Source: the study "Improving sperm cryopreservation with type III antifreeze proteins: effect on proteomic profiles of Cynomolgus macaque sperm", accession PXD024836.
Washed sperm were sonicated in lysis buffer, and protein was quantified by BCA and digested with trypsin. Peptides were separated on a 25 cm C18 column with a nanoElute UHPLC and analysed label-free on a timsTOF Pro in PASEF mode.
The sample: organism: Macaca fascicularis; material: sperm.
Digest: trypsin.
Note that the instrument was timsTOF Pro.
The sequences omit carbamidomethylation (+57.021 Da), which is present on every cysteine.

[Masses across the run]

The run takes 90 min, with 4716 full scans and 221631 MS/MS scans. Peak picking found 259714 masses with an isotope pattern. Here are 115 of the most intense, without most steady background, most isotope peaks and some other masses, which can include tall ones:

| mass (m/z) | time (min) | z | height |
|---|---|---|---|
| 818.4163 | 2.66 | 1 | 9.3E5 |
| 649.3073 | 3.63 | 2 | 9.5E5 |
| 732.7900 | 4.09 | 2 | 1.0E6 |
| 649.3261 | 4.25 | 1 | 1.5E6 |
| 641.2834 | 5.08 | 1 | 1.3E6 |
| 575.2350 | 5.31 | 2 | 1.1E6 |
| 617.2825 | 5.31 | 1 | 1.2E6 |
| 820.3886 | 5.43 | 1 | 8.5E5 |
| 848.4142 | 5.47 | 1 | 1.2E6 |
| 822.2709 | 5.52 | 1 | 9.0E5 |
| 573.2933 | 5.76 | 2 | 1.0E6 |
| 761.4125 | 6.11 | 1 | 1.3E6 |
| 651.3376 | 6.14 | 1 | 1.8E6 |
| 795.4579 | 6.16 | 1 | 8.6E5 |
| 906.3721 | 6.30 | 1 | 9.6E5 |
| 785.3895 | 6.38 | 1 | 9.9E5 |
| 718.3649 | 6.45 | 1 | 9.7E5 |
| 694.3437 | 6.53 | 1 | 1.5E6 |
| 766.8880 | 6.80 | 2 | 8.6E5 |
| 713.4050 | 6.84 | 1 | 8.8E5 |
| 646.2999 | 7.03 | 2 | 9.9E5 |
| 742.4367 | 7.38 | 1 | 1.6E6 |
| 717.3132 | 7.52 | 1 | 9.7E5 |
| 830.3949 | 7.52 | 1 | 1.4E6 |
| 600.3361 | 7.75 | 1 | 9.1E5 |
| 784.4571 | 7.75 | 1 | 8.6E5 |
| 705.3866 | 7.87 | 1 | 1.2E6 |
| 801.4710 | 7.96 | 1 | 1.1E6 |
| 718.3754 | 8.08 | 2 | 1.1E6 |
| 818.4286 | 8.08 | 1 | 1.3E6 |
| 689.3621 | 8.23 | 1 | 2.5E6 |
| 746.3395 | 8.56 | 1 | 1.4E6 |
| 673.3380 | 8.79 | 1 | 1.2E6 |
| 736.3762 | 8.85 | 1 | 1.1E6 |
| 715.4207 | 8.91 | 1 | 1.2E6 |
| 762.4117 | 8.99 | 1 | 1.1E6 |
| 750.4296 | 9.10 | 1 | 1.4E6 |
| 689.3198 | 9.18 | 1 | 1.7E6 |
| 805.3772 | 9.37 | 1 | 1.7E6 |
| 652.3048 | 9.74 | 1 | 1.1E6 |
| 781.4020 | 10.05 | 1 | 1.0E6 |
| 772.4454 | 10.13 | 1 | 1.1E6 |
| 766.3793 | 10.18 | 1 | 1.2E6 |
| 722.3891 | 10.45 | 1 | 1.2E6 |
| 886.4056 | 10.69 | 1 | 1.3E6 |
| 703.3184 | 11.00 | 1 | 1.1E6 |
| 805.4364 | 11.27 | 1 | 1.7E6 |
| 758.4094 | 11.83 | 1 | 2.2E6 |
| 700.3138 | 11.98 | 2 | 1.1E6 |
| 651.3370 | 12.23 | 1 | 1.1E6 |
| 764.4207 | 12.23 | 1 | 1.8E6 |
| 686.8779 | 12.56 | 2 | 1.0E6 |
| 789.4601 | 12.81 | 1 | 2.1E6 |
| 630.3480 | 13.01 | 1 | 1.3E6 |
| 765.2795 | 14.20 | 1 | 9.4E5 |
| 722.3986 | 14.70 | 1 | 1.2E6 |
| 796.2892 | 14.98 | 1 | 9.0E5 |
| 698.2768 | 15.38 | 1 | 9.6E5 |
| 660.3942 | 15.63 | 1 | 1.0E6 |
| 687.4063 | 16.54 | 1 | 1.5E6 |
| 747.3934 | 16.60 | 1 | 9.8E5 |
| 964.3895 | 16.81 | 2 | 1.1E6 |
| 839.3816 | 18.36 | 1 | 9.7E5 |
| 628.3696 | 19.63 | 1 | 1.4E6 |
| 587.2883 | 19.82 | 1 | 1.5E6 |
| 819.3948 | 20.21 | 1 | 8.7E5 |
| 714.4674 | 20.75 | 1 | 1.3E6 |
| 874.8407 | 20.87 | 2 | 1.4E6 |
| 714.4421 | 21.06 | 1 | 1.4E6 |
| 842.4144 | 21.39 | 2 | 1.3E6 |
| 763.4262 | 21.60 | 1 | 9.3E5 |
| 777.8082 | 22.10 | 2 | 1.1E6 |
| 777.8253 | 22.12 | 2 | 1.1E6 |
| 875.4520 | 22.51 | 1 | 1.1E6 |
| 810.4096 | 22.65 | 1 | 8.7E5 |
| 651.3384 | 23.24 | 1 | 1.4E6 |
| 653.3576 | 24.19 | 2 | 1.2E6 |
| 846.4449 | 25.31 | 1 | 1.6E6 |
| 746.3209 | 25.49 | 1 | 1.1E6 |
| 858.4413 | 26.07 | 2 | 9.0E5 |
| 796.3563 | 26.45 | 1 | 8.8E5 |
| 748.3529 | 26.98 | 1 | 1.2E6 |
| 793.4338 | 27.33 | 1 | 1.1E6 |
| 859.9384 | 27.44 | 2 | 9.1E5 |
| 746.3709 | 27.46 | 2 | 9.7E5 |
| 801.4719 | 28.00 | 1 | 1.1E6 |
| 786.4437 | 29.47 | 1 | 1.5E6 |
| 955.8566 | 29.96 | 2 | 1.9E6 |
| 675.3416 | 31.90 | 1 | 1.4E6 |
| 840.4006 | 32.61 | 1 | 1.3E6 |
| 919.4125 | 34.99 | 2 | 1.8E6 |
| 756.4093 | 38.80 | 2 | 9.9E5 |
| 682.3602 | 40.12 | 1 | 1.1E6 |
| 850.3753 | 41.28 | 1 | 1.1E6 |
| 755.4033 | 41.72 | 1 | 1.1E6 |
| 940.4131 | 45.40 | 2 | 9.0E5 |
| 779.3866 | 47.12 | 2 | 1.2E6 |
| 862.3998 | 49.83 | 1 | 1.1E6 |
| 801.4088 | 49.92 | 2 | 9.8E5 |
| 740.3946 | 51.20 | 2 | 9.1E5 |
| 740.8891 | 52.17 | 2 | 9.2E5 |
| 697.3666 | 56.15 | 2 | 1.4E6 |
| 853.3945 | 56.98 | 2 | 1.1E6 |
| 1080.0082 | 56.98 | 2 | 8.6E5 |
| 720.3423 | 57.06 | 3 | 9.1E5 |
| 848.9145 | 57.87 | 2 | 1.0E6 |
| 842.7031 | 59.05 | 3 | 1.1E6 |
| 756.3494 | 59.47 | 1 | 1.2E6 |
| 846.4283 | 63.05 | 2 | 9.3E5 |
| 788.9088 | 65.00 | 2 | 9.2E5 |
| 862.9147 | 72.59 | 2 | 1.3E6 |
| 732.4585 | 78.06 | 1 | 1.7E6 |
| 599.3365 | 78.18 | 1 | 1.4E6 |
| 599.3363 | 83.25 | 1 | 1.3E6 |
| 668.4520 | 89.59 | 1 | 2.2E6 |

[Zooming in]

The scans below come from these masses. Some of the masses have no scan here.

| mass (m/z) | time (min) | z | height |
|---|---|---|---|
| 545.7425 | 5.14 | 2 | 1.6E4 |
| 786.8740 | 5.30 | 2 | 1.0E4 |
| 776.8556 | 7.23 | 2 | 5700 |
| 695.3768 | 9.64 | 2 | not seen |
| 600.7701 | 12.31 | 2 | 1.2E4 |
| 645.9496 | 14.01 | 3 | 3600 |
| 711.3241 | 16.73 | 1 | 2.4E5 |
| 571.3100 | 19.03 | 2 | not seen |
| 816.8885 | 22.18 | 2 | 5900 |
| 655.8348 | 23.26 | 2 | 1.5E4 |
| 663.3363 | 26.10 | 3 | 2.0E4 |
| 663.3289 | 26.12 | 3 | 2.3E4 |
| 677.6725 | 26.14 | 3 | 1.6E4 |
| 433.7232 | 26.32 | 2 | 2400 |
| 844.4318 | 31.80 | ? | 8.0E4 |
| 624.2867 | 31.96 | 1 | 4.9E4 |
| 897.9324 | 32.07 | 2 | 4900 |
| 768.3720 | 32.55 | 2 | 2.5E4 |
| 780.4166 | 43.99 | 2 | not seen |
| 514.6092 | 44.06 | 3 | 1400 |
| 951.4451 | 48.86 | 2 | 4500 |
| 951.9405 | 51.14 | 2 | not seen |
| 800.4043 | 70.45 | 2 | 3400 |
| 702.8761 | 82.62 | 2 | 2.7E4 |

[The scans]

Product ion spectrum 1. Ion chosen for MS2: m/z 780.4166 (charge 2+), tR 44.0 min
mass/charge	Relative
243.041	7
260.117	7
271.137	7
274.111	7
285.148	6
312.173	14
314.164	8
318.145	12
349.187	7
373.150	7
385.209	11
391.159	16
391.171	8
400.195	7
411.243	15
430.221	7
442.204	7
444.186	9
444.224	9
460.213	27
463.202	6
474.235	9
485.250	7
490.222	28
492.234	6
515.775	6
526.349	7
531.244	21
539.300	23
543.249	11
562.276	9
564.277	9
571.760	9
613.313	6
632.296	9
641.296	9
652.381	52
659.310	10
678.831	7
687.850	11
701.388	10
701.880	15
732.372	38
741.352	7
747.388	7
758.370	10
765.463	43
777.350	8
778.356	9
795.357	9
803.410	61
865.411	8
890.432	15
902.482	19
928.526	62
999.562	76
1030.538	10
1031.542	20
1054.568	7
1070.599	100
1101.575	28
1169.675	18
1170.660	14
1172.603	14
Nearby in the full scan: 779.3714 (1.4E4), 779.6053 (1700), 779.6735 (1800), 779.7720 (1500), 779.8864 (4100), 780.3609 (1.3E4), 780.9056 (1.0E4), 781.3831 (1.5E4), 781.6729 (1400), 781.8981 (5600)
Suggested sequence: SATMVAAYLIQVHR, probability 99%
What each peak is: 1070.599 [y9], 999.562 [y8], 928.526 [y7], 652.381 [y5], 765.463 [y6], 490.222 [b5], 539.300 [y4], 1169.675 [y10], 391.159 [b4], 411.243 [y3], 890.432 [b9-H2O], 312.173 [y2], 543.249 [b6-H2O], 701.388 [y12²⁺], 795.357 [b8], 632.296 [b7], 777.350 [b8-H2O], 373.150 [b4-H2O], 260.117 [b3]
Probably mixed in: SVMAAAQVAGLNCLR, 2+, precursor 780.89. Ions: 318.145 [b3], 659.310 [b7], 732.372 [y6], 803.410 [y7], 902.482 [y8], 1030.538 [y9], 1101.575 [y10], 1172.603 [y11]

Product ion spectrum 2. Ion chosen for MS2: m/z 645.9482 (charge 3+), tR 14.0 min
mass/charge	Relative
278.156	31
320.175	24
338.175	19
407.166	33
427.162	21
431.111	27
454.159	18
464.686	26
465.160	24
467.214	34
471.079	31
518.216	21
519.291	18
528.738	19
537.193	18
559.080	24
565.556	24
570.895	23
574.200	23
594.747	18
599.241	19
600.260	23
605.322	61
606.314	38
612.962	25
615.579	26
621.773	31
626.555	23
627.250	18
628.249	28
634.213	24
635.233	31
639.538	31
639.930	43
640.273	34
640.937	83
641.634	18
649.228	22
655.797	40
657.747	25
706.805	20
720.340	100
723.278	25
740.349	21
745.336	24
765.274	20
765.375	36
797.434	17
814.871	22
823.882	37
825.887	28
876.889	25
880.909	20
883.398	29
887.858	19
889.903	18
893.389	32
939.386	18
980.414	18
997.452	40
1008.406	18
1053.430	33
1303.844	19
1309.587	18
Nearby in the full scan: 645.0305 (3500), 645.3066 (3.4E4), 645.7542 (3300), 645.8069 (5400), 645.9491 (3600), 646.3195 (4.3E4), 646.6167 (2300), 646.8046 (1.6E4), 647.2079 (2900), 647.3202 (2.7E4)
Suggested sequence: CESIHPSQNYDSETLR, probability 90%
What each peak is: 720.340 [y6], 605.322 [y5], 997.452 [y8], 823.882 [y14²⁺], 640.273 [parent-NH3³⁺], 1053.430 [b9], 883.398 [y7], 657.747 [b11-NH3²⁺], 814.871 [y14-H2O²⁺], 518.216 [b9-H2O²⁺], 980.414 [y8-NH3], 1309.587 [y11], 627.250 [b5], 939.386 [b8]

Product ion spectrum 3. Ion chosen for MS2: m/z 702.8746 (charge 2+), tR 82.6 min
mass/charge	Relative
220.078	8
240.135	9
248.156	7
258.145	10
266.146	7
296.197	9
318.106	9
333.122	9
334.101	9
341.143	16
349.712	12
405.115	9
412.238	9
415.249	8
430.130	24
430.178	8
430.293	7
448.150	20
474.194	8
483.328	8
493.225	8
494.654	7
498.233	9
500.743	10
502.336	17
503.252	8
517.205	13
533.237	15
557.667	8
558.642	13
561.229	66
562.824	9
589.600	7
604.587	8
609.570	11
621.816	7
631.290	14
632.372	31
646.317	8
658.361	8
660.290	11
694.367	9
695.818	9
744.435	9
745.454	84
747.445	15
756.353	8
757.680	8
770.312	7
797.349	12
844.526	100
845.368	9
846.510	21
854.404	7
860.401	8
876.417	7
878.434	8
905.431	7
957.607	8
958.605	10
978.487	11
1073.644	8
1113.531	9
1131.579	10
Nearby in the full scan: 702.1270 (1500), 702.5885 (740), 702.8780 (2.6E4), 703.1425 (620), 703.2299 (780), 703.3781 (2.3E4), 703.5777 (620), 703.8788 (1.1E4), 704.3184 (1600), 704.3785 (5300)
Suggested sequence: DMSNIVLMLIQK, probability 90%
What each peak is: 844.526 [y7], 745.454 [y6], 561.229 [b5], 632.372 [y5], 430.130 [b4-H2O], 448.150 [b4], 660.290 [b6], 258.145 [y2-NH3], 334.101 [b3], 694.367 [parent-NH3²⁺], 957.607 [y8], 756.353 [b7-NH3]

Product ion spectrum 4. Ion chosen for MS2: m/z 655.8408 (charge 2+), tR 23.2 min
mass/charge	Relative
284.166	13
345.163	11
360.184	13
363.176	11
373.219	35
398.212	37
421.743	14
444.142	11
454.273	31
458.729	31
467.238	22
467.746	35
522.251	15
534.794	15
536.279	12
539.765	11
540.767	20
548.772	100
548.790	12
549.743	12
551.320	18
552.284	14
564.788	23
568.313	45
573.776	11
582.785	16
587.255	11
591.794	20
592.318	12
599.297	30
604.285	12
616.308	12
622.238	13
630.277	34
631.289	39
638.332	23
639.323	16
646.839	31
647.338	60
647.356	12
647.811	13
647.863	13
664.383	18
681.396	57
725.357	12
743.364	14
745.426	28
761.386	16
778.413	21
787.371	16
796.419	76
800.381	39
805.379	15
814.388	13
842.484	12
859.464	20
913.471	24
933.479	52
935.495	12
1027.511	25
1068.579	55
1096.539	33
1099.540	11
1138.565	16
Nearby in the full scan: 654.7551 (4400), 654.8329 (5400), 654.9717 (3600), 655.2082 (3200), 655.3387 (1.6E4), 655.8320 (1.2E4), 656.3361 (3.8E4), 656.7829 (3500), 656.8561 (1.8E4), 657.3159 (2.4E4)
Suggested sequence: LTYHDIGLNHK, probability 99%
What each peak is: 548.772 [y9²⁺], 796.419 [y7], 681.396 [y6], 933.479 [y8], 568.313 [y5], 800.381 [b7], 398.212 [y3], 630.277 [b5], 1096.539 [y9], 458.729 [y8-NH3²⁺], 646.839 [parent-H2O²⁺], 599.297 [y10²⁺], 1027.511 [b9], 913.471 [b8], 467.238 [y8²⁺], 778.413 [y7-H2O], 582.785 [b10²⁺], 743.364 [b6], 360.184 [b3-H2O], 284.166 [y2], 725.357 [b6-H2O], 363.176 [b6-H2O²⁺], 539.765 [y9-H2O²⁺], 573.776 [b10-H2O²⁺]

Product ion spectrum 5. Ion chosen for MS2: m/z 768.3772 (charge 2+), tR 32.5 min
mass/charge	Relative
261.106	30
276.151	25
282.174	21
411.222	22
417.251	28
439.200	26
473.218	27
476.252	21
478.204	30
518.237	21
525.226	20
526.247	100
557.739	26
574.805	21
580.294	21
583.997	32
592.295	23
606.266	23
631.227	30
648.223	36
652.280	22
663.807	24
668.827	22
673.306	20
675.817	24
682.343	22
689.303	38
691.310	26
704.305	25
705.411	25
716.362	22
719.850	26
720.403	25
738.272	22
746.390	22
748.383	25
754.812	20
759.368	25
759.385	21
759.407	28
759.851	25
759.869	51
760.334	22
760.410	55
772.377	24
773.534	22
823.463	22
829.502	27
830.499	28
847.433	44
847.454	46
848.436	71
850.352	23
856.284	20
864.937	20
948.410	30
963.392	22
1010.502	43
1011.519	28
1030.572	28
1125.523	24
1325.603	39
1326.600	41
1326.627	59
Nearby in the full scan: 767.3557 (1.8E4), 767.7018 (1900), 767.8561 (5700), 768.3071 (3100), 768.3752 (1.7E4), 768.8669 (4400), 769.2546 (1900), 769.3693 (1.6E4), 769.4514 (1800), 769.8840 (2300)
Suggested sequence: PLAEDYSGNISLEK, probability 99%
What each peak is: 526.247 [b5], 760.410 [y7], 759.869 [parent-NH3²⁺], 847.454 [y8], 1010.502 [y9], 1326.600 [y12 iso1], 1325.603 [y12], 689.303 [b6], 719.850 [y13²⁺], 276.151 [y2], 1125.523 [y10], 411.222 [b4], 759.385 [parent-H2O²⁺], 282.174 [b3]

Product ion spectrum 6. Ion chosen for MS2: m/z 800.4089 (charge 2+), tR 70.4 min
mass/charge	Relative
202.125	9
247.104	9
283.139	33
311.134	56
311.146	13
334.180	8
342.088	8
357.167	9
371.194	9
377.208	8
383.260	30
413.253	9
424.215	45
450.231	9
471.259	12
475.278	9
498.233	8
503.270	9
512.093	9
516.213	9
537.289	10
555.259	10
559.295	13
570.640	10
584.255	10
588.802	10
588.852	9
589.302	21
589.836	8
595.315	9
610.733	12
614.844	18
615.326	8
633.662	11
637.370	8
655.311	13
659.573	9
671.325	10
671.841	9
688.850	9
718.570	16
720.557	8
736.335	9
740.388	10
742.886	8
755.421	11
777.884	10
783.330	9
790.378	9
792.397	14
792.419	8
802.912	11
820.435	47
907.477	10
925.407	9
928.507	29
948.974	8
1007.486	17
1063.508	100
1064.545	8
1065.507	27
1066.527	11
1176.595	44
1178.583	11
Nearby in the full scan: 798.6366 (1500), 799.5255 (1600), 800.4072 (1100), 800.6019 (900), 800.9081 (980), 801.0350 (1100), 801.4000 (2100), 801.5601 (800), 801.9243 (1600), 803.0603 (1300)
Suggested sequence: YFILGADPQFGLMK, probability 60%
What each peak is: 1063.508 [y10], 311.134 [b2], 820.435 [y7], 424.215 [b3], 1176.595 [y11], 283.139 [a2], 588.802 [y11²⁺], 595.315 [y5]

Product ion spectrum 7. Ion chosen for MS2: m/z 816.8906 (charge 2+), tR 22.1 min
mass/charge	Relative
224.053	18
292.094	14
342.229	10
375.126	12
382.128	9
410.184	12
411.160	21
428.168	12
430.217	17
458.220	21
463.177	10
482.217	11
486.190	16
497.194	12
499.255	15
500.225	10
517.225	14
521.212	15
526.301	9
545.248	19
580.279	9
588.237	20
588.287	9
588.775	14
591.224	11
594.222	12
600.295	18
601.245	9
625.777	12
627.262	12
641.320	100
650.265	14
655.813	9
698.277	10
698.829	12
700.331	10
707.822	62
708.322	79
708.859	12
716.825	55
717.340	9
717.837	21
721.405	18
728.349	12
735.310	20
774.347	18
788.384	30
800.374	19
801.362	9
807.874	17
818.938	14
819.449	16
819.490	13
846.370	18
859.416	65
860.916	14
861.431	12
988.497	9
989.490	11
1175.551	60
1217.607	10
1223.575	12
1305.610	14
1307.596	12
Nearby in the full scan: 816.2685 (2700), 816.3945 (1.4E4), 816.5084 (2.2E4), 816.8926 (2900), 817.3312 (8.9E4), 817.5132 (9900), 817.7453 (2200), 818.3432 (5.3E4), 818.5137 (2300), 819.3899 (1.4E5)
Suggested sequence: SIQESTQAFDEHLK, probability 99%
What each peak is: 641.320 [y5], 708.322 [y12-NH3²⁺], 859.416 [y7], 707.822 [y12-H2O²⁺], 1175.551 [y10], 716.825 [y12²⁺], 788.384 [y6], 458.220 [b4], 735.310 [b13-NH3²⁺], 545.248 [b5], 774.347 [b7], 430.217 [y7²⁺], 807.874 [parent-H2O²⁺], 463.177 [internal AFDE], 526.301 [y4], 382.128 [internal DEH], 588.287 [y10²⁺]

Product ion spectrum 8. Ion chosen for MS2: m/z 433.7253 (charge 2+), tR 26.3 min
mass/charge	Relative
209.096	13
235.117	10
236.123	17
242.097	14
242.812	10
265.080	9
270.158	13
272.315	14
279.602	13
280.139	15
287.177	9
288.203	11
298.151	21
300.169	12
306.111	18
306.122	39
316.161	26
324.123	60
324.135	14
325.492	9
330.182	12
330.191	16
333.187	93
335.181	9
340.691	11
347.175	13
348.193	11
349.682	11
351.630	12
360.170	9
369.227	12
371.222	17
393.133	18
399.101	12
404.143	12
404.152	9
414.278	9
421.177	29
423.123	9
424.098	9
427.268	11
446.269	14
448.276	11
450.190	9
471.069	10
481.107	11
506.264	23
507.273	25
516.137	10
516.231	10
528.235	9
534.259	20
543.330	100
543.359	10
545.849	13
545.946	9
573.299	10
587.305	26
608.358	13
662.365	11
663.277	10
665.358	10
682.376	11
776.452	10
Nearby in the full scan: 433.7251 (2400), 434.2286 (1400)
Suggested sequence: DAHPLWK, probability 85%
What each peak is: 333.187 [y2], 324.123 [b3], 421.177 [b4], 316.161 [y2-NH3], 506.264 [a5], 534.259 [b5], 446.269 [y3], 340.691 [y5²⁺]

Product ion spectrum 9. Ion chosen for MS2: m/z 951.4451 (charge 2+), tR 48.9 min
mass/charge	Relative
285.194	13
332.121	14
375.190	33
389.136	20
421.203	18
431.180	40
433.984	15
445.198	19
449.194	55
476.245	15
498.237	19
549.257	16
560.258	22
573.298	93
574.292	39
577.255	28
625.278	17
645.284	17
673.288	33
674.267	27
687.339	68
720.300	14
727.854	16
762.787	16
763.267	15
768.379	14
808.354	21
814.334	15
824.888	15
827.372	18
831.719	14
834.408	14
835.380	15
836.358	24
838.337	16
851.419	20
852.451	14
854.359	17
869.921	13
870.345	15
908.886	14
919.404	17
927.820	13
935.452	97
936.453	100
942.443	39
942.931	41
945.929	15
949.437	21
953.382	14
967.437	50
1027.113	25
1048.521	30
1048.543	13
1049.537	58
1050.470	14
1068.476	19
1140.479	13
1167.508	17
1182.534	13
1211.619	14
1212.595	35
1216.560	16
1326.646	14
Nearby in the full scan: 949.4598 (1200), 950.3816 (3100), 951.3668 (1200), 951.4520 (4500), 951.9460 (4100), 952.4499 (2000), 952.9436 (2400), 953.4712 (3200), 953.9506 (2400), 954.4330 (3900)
Suggested sequence: EYGVQNYLTFNPTNNK, probability 99%
What each peak is: 936.453 [y8 iso1], 935.452 [y8], 573.298 [y5], 687.339 [y6], 967.437 [b8], 942.931 [parent-NH3²⁺], 942.443 [parent-H2O²⁺], 673.288 [b6-H2O], 577.255 [b5], 674.267 [b6-NH3], 836.358 [b7-H2O], 949.437 [b8-H2O], 854.359 [b7], 476.245 [y4], 834.408 [y7], 1050.470 [b9-H2O], 1211.619 [y10], 332.121 [b3-H2O], 768.379 [y13-NH3²⁺], 1048.543 [y9]

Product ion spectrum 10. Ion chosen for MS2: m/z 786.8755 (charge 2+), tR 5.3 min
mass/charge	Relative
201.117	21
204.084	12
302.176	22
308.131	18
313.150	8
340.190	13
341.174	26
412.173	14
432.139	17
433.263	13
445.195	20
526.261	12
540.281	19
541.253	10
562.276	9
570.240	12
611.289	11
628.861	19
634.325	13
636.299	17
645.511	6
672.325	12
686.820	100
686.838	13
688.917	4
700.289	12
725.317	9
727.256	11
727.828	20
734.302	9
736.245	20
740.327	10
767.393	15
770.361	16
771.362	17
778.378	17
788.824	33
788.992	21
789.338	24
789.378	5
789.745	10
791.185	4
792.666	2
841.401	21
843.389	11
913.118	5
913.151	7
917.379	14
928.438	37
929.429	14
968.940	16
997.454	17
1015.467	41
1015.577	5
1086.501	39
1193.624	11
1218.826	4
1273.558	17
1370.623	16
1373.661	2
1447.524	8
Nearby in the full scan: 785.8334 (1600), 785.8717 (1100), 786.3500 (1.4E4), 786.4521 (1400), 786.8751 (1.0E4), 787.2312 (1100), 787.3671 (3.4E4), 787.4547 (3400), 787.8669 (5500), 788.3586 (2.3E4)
Suggested sequence: SLTGQASSAHAEQTGK, probability 90%
What each peak is: 686.820 [y14²⁺], 1015.467 [y10], 1086.501 [y11], 928.438 [y9], 341.174 [b4-H2O], 841.401 [y8], 540.281 [b6-H2O], 636.299 [y13²⁺], 997.454 [y10-H2O], 770.361 [y7], 541.253 [b6-NH3], 562.276 [y5]

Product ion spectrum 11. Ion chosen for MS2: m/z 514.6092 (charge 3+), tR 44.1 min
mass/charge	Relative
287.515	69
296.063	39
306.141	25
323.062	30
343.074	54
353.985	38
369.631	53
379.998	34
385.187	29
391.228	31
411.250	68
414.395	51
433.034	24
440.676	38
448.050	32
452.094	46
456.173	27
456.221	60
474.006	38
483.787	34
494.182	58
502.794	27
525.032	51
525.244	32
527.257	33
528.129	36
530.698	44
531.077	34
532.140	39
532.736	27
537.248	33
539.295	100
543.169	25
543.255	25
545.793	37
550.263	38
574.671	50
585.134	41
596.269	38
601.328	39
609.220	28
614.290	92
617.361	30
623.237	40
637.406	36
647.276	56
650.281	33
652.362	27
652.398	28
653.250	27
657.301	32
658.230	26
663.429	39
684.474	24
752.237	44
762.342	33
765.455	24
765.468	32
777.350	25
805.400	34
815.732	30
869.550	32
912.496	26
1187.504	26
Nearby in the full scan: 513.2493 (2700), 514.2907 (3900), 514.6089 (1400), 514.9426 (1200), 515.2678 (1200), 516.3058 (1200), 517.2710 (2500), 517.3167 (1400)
Suggested sequence: SAT[-18.0106]MVAAYLIQVHR, probability 20%; else S[-18.0106]ATMVAAYLIQVHR, probability 15%
These differ only in where the modification sits.
What each peak is (best match): 539.295 [y4], 614.290 [b7], 411.250 [y3], 596.269 [b7-H2O], 525.244 [b6-H2O], 765.468 [y6], 543.255 [b6], 777.350 [b8]

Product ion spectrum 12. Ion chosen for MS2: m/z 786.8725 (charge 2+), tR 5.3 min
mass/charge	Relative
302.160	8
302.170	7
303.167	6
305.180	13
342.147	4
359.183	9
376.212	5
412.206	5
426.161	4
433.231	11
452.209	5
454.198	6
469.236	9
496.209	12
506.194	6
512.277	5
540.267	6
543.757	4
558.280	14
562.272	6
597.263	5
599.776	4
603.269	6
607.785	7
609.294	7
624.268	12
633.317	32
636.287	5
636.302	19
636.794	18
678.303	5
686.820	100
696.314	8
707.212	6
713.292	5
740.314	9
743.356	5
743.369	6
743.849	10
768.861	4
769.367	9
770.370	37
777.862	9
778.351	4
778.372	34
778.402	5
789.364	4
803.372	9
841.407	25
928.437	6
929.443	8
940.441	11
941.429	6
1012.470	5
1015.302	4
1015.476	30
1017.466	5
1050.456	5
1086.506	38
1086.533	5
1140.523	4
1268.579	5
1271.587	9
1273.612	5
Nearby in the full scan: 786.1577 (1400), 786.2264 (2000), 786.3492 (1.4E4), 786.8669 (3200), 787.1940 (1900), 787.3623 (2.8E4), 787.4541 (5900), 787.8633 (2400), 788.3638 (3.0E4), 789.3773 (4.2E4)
The same precursor as scan 10 and at about the same time. The peaks in common include scan 10's y5, y7, y8, y9, y10, y11, y13²⁺ and y14²⁺.
Suggested sequence: SLTGQASSAHAEQTGK, probability 99%
What each peak is: 686.820 [y14²⁺], 1086.506 [y11], 770.370 [y7], 778.372 [parent-NH3²⁺], 633.317 [y6], 1015.476 [y10], 841.407 [y8], 636.302 [y13²⁺], 558.280 [b6], 305.180 [y3], 433.231 [y4], 940.441 [b10], 469.236 [b5-H2O], 1271.587 [y13], 777.862 [parent-H2O²⁺], 803.372 [b9], 359.183 [b4], 607.785 [y12²⁺], 302.170 [b3], 562.272 [y5], 743.369 [y15²⁺], 928.437 [y9], 540.267 [b6-H2O], 678.303 [y14-NH3²⁺], 412.206 [y8-H2O²⁺], 1268.579 [b13], 543.757 [y11²⁺], 1140.523 [b12]

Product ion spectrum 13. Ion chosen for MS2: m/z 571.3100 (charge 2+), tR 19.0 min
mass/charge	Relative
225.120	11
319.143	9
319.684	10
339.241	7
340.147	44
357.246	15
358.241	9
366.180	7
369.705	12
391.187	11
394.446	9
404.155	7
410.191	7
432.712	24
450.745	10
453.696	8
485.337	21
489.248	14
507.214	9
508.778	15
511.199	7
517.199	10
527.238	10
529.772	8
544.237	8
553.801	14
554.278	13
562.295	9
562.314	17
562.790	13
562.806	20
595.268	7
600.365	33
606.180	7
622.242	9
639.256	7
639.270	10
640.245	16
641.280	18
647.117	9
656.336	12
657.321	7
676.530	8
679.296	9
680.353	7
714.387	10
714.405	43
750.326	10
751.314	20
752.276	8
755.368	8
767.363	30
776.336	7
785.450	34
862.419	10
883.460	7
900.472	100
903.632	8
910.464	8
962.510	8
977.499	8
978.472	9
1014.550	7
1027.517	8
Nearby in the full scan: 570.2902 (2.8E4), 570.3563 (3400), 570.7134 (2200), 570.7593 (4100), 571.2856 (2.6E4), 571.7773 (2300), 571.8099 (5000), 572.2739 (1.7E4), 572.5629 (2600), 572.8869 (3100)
Suggested sequence: QLDANDKPLK, probability 99%
What each peak is: 900.472 [y8], 340.147 [b3-NH3], 714.405 [y6], 785.450 [y7], 600.365 [y5], 767.363 [b7-H2O], 432.712 [b8-H2O²⁺], 485.337 [y4], 562.806 [parent-NH3²⁺], 562.314 [parent-H2O²⁺], 640.245 [b6-NH3], 357.246 [y3], 489.248 [b9-H2O²⁺], 225.120 [b2-NH3], 639.270 [b6-H2O], 450.745 [y8²⁺], 978.472 [b9-NH3], 977.499 [b9-H2O], 883.460 [y8-NH3]

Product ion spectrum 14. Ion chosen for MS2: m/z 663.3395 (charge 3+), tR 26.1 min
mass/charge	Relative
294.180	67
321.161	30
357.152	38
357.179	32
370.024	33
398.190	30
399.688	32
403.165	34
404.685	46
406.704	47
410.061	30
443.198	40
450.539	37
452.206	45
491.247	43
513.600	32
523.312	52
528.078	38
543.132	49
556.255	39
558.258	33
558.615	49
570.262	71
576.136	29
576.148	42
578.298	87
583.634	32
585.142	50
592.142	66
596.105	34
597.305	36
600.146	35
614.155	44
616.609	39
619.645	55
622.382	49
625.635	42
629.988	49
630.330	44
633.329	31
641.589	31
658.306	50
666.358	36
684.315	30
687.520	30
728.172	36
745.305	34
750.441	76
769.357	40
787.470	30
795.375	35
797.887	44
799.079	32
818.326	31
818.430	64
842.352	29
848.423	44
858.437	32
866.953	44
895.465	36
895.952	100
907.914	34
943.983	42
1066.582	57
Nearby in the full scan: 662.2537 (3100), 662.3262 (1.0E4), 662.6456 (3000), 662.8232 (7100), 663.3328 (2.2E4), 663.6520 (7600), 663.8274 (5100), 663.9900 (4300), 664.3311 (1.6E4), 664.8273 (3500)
Suggested sequence: TPGPAAYHQTDVQVTKFK, probability 99%
What each peak is: 578.298 [y15³⁺], 750.441 [y6], 570.262 [b11²⁺], 294.180 [y2], 818.430 [y14²⁺], 523.312 [y4], 658.306 [b7], 622.382 [y5], 866.953 [y15²⁺], 943.983 [y17²⁺], 443.198 [internal AAYH], 597.305 [y16³⁺], 895.465 [y16²⁺], 795.375 [b8], 858.437 [y15-NH3²⁺], 398.190 [b8²⁺]

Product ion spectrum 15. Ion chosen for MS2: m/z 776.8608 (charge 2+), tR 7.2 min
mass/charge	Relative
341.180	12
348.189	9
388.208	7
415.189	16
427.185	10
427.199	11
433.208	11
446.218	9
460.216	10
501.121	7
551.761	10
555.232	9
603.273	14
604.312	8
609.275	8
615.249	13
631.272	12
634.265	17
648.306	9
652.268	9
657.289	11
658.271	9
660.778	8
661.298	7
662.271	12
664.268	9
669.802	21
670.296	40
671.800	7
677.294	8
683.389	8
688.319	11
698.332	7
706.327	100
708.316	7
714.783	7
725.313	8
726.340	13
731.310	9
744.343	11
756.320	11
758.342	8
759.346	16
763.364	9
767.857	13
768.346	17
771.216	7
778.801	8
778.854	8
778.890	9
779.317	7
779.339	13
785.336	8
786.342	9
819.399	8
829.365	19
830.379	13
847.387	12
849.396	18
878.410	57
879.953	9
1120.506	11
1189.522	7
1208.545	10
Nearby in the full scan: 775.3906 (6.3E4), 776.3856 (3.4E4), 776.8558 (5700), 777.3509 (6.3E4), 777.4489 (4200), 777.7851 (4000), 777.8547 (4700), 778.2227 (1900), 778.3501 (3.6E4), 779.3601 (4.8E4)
Suggested sequence: TLMSGGQTAPSSSSNK, probability 90%
What each peak is: 706.327 [y7], 878.410 [y9], 669.802 [y14²⁺], 829.365 [b9-H2O], 768.346 [parent-NH3²⁺], 415.189 [b4-H2O], 759.346 [y8-H2O], 767.857 [parent-H2O²⁺], 726.340 [y15²⁺], 847.387 [b9], 1120.506 [y12], 657.289 [b7-H2O], 688.319 [y7-H2O], 433.208 [b4], 551.761 [y12-H2O²⁺], 348.189 [y3], 658.271 [b7-NH3], 758.342 [b8-H2O], 609.275 [y6], 660.778 [y14-H2O²⁺], 1189.522 [y13-H2O]

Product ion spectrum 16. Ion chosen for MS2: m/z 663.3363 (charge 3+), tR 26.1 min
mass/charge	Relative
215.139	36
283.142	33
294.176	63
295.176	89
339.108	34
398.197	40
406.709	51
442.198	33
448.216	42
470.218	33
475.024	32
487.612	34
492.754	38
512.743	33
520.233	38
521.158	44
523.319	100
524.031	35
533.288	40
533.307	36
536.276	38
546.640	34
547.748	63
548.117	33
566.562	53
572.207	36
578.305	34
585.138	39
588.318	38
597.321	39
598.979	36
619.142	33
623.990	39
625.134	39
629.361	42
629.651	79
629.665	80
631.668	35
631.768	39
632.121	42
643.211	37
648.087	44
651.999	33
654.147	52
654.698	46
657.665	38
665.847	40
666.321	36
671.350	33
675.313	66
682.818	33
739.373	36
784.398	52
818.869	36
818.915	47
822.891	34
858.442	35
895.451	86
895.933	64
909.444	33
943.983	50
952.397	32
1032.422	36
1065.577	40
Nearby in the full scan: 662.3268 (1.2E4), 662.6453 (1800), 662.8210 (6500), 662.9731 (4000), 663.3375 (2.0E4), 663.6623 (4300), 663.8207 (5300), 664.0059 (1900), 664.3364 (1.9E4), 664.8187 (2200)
Same precursor as scan 14 and at about the same time. Recurring here: scan 14's b8²⁺, y2, y4, y16²⁺ and y17²⁺.
Suggested sequence: TPGPAAYHQTDVQVTKFK, probability 90%
What each peak is: 523.319 [y4], 895.451 [y16²⁺], 675.313 [b13-NH3²⁺], 294.176 [y2], 943.983 [y17²⁺], 398.197 [b8²⁺], 665.847 [y11²⁺], 1065.577 [y9], 597.321 [y10²⁺], 588.318 [y10-H2O²⁺], 657.665 [parent-NH3³⁺], 533.307 [y9²⁺], 858.442 [y15-NH3²⁺], 512.743 [b10²⁺]

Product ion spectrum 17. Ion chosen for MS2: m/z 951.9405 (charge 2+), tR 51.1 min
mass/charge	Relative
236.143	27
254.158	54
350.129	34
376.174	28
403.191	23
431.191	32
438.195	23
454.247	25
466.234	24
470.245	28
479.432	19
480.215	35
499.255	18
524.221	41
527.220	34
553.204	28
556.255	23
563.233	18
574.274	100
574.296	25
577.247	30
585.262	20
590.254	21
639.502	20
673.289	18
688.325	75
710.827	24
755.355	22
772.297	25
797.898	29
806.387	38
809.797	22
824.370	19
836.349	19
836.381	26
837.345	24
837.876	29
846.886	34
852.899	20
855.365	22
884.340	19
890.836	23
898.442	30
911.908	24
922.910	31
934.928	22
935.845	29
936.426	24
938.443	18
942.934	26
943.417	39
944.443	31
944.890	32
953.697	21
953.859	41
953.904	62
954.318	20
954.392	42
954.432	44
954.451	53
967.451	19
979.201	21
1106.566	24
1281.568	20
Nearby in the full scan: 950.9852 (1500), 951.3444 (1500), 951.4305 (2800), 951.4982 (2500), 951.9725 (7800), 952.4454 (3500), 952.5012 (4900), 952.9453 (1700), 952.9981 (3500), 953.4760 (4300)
Suggested sequence: not identified

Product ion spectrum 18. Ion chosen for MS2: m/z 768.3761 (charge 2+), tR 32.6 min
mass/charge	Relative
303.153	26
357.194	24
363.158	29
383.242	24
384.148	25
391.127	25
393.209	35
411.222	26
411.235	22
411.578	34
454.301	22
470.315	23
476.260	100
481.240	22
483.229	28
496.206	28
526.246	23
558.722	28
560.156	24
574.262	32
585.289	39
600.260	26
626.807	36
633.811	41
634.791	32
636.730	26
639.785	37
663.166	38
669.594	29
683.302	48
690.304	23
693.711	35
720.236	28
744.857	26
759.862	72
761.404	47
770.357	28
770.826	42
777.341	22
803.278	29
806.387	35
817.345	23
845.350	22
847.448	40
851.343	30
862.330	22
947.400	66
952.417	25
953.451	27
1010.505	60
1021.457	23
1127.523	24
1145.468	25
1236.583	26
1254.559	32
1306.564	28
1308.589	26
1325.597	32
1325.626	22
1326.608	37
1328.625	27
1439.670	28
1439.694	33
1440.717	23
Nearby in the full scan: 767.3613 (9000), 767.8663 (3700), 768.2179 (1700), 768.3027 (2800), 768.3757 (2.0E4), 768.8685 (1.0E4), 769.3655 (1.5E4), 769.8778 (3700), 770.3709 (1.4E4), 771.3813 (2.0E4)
The same precursor as scan 5 and at about the same time. Recurring here: scan 5's b4, b5, y8, y9 and y12.
Suggested sequence: PLAEDYSGNISLEK, probability 85%
What each peak is: 476.260 [y4], 759.862 [parent-NH3²⁺], 947.400 [b9], 1010.505 [y9], 847.448 [y8], 393.209 [b4-H2O], 1254.559 [y11], 411.222 [b4], 1308.589 [y12-NH3], 1236.583 [y11-H2O], 526.246 [b5], 1325.626 [y12]

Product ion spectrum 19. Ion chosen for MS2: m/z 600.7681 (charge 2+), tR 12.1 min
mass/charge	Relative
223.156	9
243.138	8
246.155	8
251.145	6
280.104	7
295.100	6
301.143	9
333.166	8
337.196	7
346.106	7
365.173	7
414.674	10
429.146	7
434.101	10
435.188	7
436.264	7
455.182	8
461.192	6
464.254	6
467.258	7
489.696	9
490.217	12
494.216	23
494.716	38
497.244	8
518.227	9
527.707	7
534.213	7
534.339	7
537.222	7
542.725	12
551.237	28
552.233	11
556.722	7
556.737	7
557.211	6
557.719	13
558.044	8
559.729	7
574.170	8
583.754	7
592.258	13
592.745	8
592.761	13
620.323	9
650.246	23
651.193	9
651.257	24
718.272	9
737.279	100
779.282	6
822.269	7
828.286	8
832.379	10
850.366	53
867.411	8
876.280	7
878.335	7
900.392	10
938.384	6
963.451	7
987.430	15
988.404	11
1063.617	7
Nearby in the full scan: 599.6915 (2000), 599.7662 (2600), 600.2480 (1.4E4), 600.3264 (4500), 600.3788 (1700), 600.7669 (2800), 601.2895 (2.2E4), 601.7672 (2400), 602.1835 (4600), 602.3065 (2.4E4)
Suggested sequence: VNHLSCDEAR, probability 99%
What each peak is: 737.279 [y6], 850.366 [y7], 551.237 [y9²⁺], 650.246 [y5], 494.216 [y8²⁺], 987.430 [y8], 592.761 [parent-NH3²⁺ iso1], 592.258 [parent-NH3²⁺], 490.217 [y4], 542.725 [y9-NH3²⁺], 333.166 [b3-H2O], 246.155 [y2], 436.264 [a4], 938.384 [b8-NH3], 464.254 [b4]

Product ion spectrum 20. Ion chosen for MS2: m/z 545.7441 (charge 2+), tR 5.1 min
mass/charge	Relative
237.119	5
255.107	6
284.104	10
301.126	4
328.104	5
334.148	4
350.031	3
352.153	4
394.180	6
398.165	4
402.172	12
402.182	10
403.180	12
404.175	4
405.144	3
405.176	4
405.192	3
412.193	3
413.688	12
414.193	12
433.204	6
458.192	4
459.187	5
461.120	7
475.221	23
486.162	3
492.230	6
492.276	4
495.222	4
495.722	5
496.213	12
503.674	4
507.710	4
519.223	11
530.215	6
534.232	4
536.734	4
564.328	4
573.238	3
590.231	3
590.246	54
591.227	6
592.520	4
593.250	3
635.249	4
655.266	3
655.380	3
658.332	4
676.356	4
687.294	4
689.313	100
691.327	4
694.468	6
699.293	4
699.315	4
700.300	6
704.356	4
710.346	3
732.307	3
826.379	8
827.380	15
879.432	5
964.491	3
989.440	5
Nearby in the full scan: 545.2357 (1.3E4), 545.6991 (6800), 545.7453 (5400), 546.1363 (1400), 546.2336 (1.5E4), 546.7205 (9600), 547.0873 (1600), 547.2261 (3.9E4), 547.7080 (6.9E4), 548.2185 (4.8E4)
Suggested sequence: TYHVDANDR, probability 99%
What each peak is: 689.313 [y6], 590.246 [y5], 475.221 [y4], 414.193 [y7²⁺ iso1], 413.688 [y7²⁺], 402.182 [b3], 826.379 [y7], 495.722 [y8²⁺ iso1], 989.440 [y8], 237.119 [a2], 405.176 [y7-NH3²⁺], 458.192 [y4-NH3], 495.222 [y8²⁺], 301.126 [internal YH], 536.734 [parent-H2O²⁺], 687.294 [b6]

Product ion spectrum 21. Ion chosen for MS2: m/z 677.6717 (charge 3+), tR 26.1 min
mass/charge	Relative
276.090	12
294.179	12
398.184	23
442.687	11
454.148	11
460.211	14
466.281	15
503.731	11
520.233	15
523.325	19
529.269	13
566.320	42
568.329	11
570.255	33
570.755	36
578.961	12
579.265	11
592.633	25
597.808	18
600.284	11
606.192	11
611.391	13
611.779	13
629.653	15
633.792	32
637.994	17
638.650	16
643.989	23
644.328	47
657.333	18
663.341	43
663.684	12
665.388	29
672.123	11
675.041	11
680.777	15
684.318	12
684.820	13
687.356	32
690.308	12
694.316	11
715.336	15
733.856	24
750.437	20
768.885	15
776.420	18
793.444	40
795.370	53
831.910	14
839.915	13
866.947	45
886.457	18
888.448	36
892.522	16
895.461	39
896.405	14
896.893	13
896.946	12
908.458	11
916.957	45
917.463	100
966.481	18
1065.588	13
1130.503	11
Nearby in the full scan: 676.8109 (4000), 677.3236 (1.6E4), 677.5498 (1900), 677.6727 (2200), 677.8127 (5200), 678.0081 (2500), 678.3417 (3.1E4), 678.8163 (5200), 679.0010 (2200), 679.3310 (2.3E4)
Compared with scan 14, the neutral mass is about 43.00 Da heavier. Recurring here: that scan's b8, b8²⁺, b11²⁺ and y2. Shifted by that mass, divided by the ion's charge: that scan's y4 to 566.320, y5 to 665.388, y6 to 793.444, y14²⁺ to 839.915, y15²⁺ to 888.448.
Suggested sequence: TPGPAAYHQTDVQVTK[+43.0058]FK, probability 80%; else TPGPAAYHQTDVQVTKFK[+43.0058], probability 5%
These differ only in where the modification sits.
What each peak is (best match): 795.370 [b8], 644.328 [y17³⁺ iso1], 916.957 [y16²⁺], 566.320 [y4], 793.444 [y6], 888.448 [y15²⁺], 570.755 [b11²⁺ iso1], 570.255 [b11²⁺], 687.356 [y11²⁺], 665.388 [y5], 592.633 [y15³⁺], 643.989 [y17³⁺], 398.184 [b8²⁺], 776.420 [y6-NH3], 892.522 [y7], 768.885 [y12²⁺], 839.915 [y14²⁺], 294.179 [y2], 908.458 [y16-NH3²⁺], 503.731 [b10-H2O²⁺]

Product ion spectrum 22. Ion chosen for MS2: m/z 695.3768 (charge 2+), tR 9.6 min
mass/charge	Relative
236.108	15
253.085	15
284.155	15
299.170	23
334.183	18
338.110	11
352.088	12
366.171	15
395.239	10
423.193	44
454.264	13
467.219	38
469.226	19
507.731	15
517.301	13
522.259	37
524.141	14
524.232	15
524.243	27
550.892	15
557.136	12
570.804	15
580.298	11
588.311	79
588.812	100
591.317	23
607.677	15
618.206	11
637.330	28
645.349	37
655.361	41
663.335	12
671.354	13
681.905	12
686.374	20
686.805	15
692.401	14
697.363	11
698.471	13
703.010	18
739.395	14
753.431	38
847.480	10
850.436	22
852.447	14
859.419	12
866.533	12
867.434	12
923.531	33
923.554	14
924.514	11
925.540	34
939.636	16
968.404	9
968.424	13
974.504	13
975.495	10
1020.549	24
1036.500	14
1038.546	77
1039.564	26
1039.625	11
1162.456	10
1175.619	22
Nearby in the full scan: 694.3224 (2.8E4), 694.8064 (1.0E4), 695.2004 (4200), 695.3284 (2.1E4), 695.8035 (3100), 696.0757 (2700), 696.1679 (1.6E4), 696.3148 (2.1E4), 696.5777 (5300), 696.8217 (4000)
Suggested sequence: TIHDGIVHTIQR, probability 99%
What each peak is: 588.812 [y10²⁺ iso1], 588.311 [y10²⁺], 1038.546 [y9], 423.193 [internal IHDG], 467.219 [b4], 753.431 [y6], 923.531 [y8], 637.330 [b6], 524.243 [b5], 1020.549 [y9-H2O], 1175.619 [y10], 686.374 [parent-H2O²⁺], 334.183 [b3-H2O], 517.301 [y4], 974.504 [b9], 866.533 [y7]

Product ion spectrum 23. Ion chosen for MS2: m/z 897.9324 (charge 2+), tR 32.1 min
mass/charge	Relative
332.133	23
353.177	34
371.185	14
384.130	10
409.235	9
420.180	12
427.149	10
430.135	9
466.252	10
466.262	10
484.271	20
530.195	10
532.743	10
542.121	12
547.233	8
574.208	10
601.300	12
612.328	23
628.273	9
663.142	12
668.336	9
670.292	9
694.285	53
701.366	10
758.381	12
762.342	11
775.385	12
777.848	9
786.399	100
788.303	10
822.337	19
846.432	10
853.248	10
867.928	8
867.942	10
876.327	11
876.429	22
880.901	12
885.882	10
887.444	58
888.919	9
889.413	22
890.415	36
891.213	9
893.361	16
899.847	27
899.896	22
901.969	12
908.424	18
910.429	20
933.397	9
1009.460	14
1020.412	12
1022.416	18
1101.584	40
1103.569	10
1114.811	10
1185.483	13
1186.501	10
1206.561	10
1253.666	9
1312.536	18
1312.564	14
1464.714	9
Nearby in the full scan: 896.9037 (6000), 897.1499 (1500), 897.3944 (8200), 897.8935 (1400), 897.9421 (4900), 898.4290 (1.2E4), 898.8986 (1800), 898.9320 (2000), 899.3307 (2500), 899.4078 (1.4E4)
Suggested sequence: CK[+43.0058]SQFTITPGSEQIR, probability 35%; else [+43.0058]-CKSQFTITPGSEQIR, probability 5%
These differ only in where the modification sits.
What each peak is (best match): 786.399 [y7], 887.444 [y8], 694.285 [b5], 1101.584 [y10], 890.415 [b7-H2O], 353.177 [internal EQI-H2O], 332.133 [b2], 889.413 [parent-NH3²⁺], 908.424 [b7], 371.185 [internal EQI], 1009.460 [b8], 530.195 [b4-NH3], 888.919 [parent-H2O²⁺]

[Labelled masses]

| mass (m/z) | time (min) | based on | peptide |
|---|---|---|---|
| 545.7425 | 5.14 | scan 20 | TYHVDANDR |
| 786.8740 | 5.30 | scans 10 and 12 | SLTGQASSAHAEQTGK |
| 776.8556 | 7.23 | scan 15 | TLMSGGQTAPSSSSNK |
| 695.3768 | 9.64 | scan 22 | TIHDGIVHTIQR |
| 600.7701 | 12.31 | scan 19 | VNHLSCDEAR |
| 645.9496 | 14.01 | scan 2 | CESIHPSQNYDSETLR |
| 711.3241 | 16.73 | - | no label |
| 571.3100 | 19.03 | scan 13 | QLDANDKPLK |
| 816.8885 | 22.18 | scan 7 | SIQESTQAFDEHLK |
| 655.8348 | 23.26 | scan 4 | LTYHDIGLNHK |
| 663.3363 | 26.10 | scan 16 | TPGPAAYHQTDVQVTKFK |
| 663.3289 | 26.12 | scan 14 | TPGPAAYHQTDVQVTKFK |
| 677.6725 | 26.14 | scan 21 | TPGPAAYHQTDVQVTK[+43.0058]FK (site uncertain) |
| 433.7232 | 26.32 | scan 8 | DAHPLWK |
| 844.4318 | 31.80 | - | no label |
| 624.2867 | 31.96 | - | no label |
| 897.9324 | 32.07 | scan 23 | CK[+43.0058]SQFTITPGSEQIR (only a guess) |
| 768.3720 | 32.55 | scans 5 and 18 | PLAEDYSGNISLEK |
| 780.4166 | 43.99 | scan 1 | SATMVAAYLIQVHR |
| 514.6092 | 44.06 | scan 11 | SAT[-18.0106]MVAAYLIQVHR (only a guess) |
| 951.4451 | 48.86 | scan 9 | EYGVQNYLTFNPTNNK |
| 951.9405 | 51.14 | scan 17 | no label |
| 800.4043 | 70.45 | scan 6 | YFILGADPQFGLMK (uncertain) |
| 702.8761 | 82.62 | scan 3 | DMSNIVLMLIQK |